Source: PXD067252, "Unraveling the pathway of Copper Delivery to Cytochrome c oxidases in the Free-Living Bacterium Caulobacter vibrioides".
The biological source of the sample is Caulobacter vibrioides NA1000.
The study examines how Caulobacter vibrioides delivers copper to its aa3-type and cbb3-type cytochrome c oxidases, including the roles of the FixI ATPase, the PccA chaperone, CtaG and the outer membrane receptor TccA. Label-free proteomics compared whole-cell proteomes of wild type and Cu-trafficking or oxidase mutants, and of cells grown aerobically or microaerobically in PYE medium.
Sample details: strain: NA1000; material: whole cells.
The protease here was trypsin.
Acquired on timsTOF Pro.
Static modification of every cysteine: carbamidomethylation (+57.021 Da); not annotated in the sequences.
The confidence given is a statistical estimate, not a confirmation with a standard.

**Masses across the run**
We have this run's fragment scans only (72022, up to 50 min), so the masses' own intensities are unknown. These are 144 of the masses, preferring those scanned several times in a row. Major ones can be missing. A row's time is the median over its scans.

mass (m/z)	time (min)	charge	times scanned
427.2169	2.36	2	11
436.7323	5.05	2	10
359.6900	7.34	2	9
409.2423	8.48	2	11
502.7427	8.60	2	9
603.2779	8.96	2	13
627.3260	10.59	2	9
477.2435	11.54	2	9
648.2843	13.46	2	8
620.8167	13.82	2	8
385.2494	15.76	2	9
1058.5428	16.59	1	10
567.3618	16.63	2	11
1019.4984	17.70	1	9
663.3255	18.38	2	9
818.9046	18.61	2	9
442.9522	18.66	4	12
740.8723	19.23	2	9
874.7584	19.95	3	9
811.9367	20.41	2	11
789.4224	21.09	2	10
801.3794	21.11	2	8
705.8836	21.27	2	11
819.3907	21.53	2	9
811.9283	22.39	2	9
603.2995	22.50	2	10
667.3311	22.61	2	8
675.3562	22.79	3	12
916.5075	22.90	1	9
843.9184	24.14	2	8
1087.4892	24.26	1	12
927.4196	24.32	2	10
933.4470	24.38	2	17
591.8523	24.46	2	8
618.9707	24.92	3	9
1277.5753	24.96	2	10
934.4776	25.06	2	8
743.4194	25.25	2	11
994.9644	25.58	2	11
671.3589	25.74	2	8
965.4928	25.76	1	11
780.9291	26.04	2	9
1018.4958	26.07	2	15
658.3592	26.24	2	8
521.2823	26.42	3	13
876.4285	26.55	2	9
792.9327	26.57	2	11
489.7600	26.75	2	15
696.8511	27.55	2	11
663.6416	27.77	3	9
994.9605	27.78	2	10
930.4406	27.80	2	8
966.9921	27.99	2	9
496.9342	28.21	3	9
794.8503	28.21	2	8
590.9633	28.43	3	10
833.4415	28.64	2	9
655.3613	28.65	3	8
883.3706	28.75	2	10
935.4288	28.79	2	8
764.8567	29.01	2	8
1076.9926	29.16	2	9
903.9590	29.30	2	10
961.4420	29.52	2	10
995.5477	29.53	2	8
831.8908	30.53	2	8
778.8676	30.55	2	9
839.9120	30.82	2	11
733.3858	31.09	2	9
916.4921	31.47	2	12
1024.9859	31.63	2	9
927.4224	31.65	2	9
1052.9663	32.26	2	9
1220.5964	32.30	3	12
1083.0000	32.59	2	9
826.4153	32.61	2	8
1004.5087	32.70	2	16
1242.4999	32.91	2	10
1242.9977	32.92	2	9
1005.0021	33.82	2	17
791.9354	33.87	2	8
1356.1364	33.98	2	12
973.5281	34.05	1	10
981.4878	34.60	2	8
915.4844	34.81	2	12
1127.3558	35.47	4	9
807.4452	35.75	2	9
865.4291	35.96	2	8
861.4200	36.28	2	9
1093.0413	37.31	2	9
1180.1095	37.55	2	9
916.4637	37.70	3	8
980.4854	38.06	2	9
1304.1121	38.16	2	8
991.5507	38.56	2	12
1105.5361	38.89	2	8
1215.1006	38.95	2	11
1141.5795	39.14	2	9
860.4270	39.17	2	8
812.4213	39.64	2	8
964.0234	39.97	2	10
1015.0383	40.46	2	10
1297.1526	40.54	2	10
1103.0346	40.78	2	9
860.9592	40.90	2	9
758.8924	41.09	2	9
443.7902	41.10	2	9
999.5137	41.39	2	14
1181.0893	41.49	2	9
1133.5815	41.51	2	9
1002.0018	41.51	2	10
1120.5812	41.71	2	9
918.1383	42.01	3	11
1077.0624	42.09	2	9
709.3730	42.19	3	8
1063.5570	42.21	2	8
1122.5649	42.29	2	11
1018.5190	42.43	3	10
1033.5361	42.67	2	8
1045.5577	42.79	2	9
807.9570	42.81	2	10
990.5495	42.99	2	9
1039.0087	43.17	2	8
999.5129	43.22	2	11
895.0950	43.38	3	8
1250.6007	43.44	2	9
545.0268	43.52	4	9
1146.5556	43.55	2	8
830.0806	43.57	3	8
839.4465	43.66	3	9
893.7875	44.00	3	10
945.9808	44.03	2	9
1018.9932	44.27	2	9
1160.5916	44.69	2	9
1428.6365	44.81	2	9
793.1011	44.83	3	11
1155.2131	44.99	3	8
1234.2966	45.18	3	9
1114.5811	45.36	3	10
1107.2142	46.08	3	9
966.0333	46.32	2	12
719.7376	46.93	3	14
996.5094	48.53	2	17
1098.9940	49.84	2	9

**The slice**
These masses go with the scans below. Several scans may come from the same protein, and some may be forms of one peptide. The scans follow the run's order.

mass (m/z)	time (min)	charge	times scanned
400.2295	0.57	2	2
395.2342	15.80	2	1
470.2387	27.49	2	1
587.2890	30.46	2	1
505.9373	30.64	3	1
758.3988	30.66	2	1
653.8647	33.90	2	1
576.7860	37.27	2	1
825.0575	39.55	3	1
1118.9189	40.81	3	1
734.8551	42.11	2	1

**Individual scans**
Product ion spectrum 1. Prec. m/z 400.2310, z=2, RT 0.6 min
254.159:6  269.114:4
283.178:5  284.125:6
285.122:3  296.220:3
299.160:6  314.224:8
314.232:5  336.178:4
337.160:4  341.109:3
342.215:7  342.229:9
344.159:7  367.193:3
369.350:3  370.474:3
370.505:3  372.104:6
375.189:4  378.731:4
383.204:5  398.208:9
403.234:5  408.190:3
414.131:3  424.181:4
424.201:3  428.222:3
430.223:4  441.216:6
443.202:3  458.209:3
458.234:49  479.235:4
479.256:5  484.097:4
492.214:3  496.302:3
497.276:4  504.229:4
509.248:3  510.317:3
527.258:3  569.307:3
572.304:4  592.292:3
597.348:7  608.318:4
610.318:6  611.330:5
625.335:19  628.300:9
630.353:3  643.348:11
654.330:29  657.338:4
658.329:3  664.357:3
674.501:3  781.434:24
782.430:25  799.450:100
Annotation:
mz,ion
458.234,y4
336.178,y6 2+ +GR
342.229,b3 +KGR
496.302,b5 +PG
625.335,b6 +E
344.159,y3-NH3
441.216,y4-NH3
299.160,y5-NH3 2+
654.330,y6-NH3
608.318,b6-NH3
314.232,a3
597.348,a6
799.450,precursor
284.125,int. PGE
Possible identities:
  KGRPGER [0.85]

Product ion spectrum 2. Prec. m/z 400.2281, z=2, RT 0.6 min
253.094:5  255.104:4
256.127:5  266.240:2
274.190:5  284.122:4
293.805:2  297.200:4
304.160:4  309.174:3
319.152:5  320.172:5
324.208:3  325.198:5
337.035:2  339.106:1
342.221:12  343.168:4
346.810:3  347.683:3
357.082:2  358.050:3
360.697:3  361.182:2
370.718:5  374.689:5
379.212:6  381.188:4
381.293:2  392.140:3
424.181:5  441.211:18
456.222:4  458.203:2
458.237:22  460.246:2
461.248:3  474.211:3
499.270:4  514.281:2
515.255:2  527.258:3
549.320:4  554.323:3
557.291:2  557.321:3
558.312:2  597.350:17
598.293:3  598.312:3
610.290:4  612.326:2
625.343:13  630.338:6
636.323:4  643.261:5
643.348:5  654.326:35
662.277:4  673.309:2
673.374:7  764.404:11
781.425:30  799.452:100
Same precursor as scan 1 and at about the same time. The peaks in common include scan 1's b3, b6 and y4.
Annotation:
mz,ion
304.160,y2 +ER
361.182,y3 +G
458.237,y4 +P
342.221,b3 +KGR
625.343,b6 +PGE
343.168,y3-H2O
441.211,y4-NH3
654.326,y6-NH3
324.208,b3-H2O
325.198,b3-NH3
799.452,precursor
284.122,int. PGE
Possible identities:
  KGRPGER [0.95]

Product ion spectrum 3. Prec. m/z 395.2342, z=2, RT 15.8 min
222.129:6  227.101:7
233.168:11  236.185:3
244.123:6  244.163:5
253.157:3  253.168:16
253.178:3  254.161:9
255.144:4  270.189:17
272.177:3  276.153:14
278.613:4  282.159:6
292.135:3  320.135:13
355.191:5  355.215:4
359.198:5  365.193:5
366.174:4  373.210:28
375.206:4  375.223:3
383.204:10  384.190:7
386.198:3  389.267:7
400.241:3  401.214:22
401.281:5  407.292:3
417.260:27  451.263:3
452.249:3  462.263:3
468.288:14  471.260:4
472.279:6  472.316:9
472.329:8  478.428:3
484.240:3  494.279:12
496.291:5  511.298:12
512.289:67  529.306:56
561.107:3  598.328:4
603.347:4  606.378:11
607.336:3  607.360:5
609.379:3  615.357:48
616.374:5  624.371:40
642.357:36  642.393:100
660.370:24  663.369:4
Annotation: -
Possible identities: unidentified

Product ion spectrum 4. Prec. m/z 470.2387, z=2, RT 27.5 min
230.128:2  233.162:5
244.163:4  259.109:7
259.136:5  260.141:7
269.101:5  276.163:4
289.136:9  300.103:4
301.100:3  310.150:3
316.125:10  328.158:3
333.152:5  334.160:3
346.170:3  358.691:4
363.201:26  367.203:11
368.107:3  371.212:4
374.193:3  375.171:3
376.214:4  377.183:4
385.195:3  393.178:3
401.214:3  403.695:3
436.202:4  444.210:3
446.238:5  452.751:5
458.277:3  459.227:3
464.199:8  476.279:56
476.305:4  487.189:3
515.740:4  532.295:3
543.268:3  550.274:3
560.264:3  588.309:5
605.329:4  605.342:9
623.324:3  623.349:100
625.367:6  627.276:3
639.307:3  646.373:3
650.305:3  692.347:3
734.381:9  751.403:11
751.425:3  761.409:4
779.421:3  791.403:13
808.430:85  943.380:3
Annotation:
mz,ion
276.163,y2 +TR
363.201,y3 +S
476.279,y4 +L
623.349,y5 +F
751.403,y6 +Q
376.214,y6 2+
808.430,y7 +G
464.199,b4
259.136,y2-NH3
346.170,y3-NH3
458.277,y4-H2O
230.128,y4-NH3 2+
605.342,y5-H2O
734.381,y6-NH3
367.203,y6-H2O 2+
791.403,y7-NH3
300.103,b3-NH3
560.264,b5-NH3
289.136,a3
436.202,a4
333.152,int. GQF
446.238,int. GQFL
Possible identities:
  MGQFLSTR [0.99]

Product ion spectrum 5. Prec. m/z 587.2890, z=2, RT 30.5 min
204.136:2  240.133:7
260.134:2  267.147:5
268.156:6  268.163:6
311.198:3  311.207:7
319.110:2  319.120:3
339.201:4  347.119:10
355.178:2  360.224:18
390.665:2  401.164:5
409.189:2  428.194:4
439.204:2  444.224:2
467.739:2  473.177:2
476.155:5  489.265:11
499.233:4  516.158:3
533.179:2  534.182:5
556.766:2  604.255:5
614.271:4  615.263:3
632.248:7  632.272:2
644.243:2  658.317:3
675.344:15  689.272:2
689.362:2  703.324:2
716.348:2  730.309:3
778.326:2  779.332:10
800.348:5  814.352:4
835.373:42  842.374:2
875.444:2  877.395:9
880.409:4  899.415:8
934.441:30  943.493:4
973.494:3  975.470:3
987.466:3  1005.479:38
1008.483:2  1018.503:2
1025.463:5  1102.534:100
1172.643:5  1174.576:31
Annotation:
mz,ion
204.136,y2 +GK
360.224,y4 +GV
489.265,y5 +E
675.344,y6 +W
835.373,y7 +C
934.441,y8 +V
1005.479,y9 +A
1102.534,y10 +P
240.133,b3 +APA
339.201,b4 +V
499.233,b5 +C
814.352,b7 +WE
658.317,y6-NH3
409.189,y7-H2O 2+
987.466,y9-H2O
311.207,a4
268.163,int. PAV
319.120,int. CW-CO
347.119,int. CW
428.194,int. PAVC
476.155,int. CWE
533.179,int. CWEG
614.271,int. PAVCW
Possible identities:
  APAVCWEGVGK [0.99]

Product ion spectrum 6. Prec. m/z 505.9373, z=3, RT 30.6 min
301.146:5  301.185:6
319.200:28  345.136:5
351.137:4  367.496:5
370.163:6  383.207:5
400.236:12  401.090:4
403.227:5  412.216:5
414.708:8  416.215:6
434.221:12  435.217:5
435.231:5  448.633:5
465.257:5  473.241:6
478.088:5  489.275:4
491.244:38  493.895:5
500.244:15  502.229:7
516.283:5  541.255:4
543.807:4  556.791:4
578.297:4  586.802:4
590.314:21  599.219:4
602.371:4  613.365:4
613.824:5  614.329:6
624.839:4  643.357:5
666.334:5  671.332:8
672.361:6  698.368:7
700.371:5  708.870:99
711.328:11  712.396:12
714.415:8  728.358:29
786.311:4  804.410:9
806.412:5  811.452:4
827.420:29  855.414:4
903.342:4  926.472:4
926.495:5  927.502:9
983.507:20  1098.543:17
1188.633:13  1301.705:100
Annotation:
mz,ion
319.200,y3 +TAK
434.221,y4 +D
491.244,y5 +G
590.314,y6 +V
804.410,y8 +DV
1188.633,y11 +ERV
1301.705,y12 +L
708.870,y13 2+ +D
712.396,b6
827.420,b7 +D
926.495,b8 +V
301.185,y3-H2O
416.215,y4-H2O
473.241,y5-H2O
672.361,y7-NH3
500.244,int. ERVD
Possible identities:
  VDLERVDVVGDTAK [0.99]

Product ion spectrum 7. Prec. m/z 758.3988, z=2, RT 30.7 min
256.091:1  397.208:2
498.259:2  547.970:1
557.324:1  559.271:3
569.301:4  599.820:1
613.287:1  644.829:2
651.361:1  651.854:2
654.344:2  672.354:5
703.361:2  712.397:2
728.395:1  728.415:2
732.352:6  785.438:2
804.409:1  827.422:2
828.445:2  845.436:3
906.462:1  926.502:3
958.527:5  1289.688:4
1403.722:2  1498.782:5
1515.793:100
Same neutral mass as scan 6, at another charge and at about the same time. Shared peaks include scan 6's b6, b7, b8 and y8.
Annotation:
mz,ion
804.409,y8
651.361,y12 2+
712.397,b6
827.422,b7 +D
926.502,b8 +V
672.354,y7-NH3
1515.793,precursor
Possible identities:
  VDLERVDVVGDTAK [0.90]
Probable second peptide in the scan: LDSDKLIYATYSK (2+), giving y3 397.208, y4 498.259, b5 559.271, y6 732.352, b7 785.438, y7 845.436, y8 958.527

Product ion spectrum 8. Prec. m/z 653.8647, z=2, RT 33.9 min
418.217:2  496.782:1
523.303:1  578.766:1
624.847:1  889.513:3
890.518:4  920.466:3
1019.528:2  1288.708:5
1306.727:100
Annotation:
mz,ion
889.513,y7
523.303,y8 2+ +R
418.217,b3 +FNR
920.466,b7
1019.528,b8 +V
1306.727,precursor
Possible identities:
  FNRPLYEVLR [0.90]

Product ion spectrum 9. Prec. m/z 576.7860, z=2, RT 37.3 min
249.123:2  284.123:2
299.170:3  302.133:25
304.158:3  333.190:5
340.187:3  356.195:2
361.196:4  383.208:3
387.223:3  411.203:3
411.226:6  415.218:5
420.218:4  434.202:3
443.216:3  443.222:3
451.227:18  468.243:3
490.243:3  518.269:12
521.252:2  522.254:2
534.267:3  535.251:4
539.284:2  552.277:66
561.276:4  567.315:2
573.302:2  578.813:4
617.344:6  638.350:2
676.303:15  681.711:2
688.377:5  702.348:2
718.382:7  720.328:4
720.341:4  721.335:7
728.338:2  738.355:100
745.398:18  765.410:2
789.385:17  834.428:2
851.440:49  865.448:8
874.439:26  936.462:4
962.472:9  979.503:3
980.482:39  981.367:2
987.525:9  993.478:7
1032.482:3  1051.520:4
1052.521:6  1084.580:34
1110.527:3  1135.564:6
Annotation:
mz,ion
304.158,y2 +ER
451.227,y3 +F
552.277,y4 +T
738.355,y5 +W
851.440,y6 +L
980.482,y7 +E
1051.520,y8 +A
302.133,b3 +TAE
415.218,b4 +L
702.348,b6 +WT
434.202,y3-NH3
534.267,y4-H2O
535.251,y4-NH3
720.341,y5-H2O
721.335,y5-NH3
962.472,y7-H2O
284.123,b3-H2O
387.223,a4
249.123,int. TF
Possible identities:
  TAELWTFER [0.99]

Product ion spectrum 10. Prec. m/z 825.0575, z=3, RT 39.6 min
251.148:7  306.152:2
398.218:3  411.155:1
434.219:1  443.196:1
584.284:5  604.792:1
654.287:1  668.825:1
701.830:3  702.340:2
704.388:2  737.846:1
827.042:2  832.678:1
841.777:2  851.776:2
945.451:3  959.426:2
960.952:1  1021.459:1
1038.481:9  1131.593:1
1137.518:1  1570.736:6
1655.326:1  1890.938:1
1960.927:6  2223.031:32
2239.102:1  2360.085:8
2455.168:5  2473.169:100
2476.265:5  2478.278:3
Annotation:
mz,ion
701.830,y12 2+
1570.736,y14 +PA
945.451,y17 2+ +GYV
1960.927,y18 +A
1038.481,y19 2+ +D
2223.031,y20 +F
2360.085,y21 +H
251.148,b2 +IH
398.218,b3 +F
584.284,b5 +DA
604.792,b11 2+
668.825,b12 2+ +Q
2473.169,precursor
Possible identities:
  IHFDAGYVPAHQDMDAFAQALR [0.90]

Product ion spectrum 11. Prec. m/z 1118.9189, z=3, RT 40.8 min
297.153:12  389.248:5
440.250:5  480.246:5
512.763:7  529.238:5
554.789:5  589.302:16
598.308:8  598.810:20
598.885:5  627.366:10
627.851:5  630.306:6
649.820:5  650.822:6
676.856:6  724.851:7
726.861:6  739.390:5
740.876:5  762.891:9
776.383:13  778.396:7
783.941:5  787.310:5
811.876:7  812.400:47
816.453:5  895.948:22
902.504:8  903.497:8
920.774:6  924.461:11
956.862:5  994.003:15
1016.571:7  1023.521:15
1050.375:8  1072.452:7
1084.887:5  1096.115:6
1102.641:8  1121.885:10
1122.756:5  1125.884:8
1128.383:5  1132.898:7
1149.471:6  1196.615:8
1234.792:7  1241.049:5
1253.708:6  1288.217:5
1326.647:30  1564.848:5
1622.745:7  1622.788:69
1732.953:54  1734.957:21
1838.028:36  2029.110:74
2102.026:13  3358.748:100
Annotation:
mz,ion
389.248,y3 +TLR
816.453,y8
1253.708,y12
627.366,y12 2+
1564.848,y15 +PVD
1732.953,y17 +PA
902.504,y18 2+ +A
2029.110,y21 +PGA
924.461,b9
1023.521,b10 +V
598.308,b12 2+ +TA
1326.647,b13 +M
740.876,b15 2+ +PG
776.383,b16 2+ +A
1622.788,b17 +A
895.948,b19 2+ +PA
994.003,b21 2+ +PV
2102.026,b22 +D
589.302,b12-H2O 2+
297.153,int. PGAA
480.246,int. PAPVD
Possible identities:
  VGRQPEDAAVTAMPGAAPAPVDPVLQAEGVATLR [0.90]

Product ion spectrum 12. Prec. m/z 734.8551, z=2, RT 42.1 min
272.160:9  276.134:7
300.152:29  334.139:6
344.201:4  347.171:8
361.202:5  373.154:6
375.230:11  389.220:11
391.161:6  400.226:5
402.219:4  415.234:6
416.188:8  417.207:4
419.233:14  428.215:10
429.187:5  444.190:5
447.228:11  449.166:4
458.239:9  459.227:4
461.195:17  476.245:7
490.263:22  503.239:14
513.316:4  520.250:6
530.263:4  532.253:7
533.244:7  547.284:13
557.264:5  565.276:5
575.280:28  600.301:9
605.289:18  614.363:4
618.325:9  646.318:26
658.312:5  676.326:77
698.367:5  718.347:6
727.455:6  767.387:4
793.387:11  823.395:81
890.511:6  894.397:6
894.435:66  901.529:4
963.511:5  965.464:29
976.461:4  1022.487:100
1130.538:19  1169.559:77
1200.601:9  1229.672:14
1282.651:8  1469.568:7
Annotation:
mz,ion
375.230,y3 +LSR
490.263,y4 +D
605.289,y5 +D
676.326,y6 +A
823.395,y7 +F
894.435,y8 +A
965.464,y9 +A
1022.487,y10 +G
1169.559,y11 +F
1282.651,y12 +I
300.152,b3 +ADI
447.228,b4 +F
575.280,b6 +GA
646.318,b7 +A
793.387,b8 +F
658.312,y6-H2O
503.239,y10-NH3 2+
557.264,b6-H2O
272.160,a3
547.284,a6
618.325,a7
276.134,int. FGA
334.139,int. FAD
347.171,int. FGAA
389.220,int. IFGA
449.166,int. FADD
Possible identities:
  ADIFGAAFADDLSR [0.99]

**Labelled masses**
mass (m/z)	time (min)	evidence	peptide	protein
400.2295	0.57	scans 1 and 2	KGRPGER	ubiB
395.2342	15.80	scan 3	unlabelled	-
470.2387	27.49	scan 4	MGQFLSTR	ubiB
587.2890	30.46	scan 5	APAVCWEGVGK	ubiB
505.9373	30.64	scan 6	VDLERVDVVGDTAK	Tim44-like domain protein (A0A0H3CE89)
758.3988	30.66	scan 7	VDLERVDVVGDTAK	Tim44-like domain protein (A0A0H3CE89)
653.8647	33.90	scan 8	FNRPLYEVLR	Amino acid efflux permease (A0A0H3C9H5)
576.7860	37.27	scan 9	TAELWTFER	Tim44-like domain protein (A0A0H3CE89)
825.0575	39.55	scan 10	IHFDAGYVPAHQDMDAFAQALR	ubiB
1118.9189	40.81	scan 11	VGRQPEDAAVTAMPGAAPAPVDPVLQAEGVATLR	Tim44-like domain protein (A0A0H3CE89)
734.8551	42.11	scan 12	ADIFGAAFADDLSR	ubiB

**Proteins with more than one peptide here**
- Scans 1, 2, 4, 5, 10 and 12: 5 peptides of 2-polyprenylphenol 6-hydroxylase accessory protein UbiB (ubiB, A0A0H3CCL8). These scans cover residues 53-59, 74-95, 228-238 and 339-360 of its 502 residues.
- Scans 6, 7, 9 and 11: 3 peptides of Tim44-like domain protein (CCNA_03857, A0A0H3CE89). These scans cover residues 31-64, 134-147 and 173-181 of its 200 residues.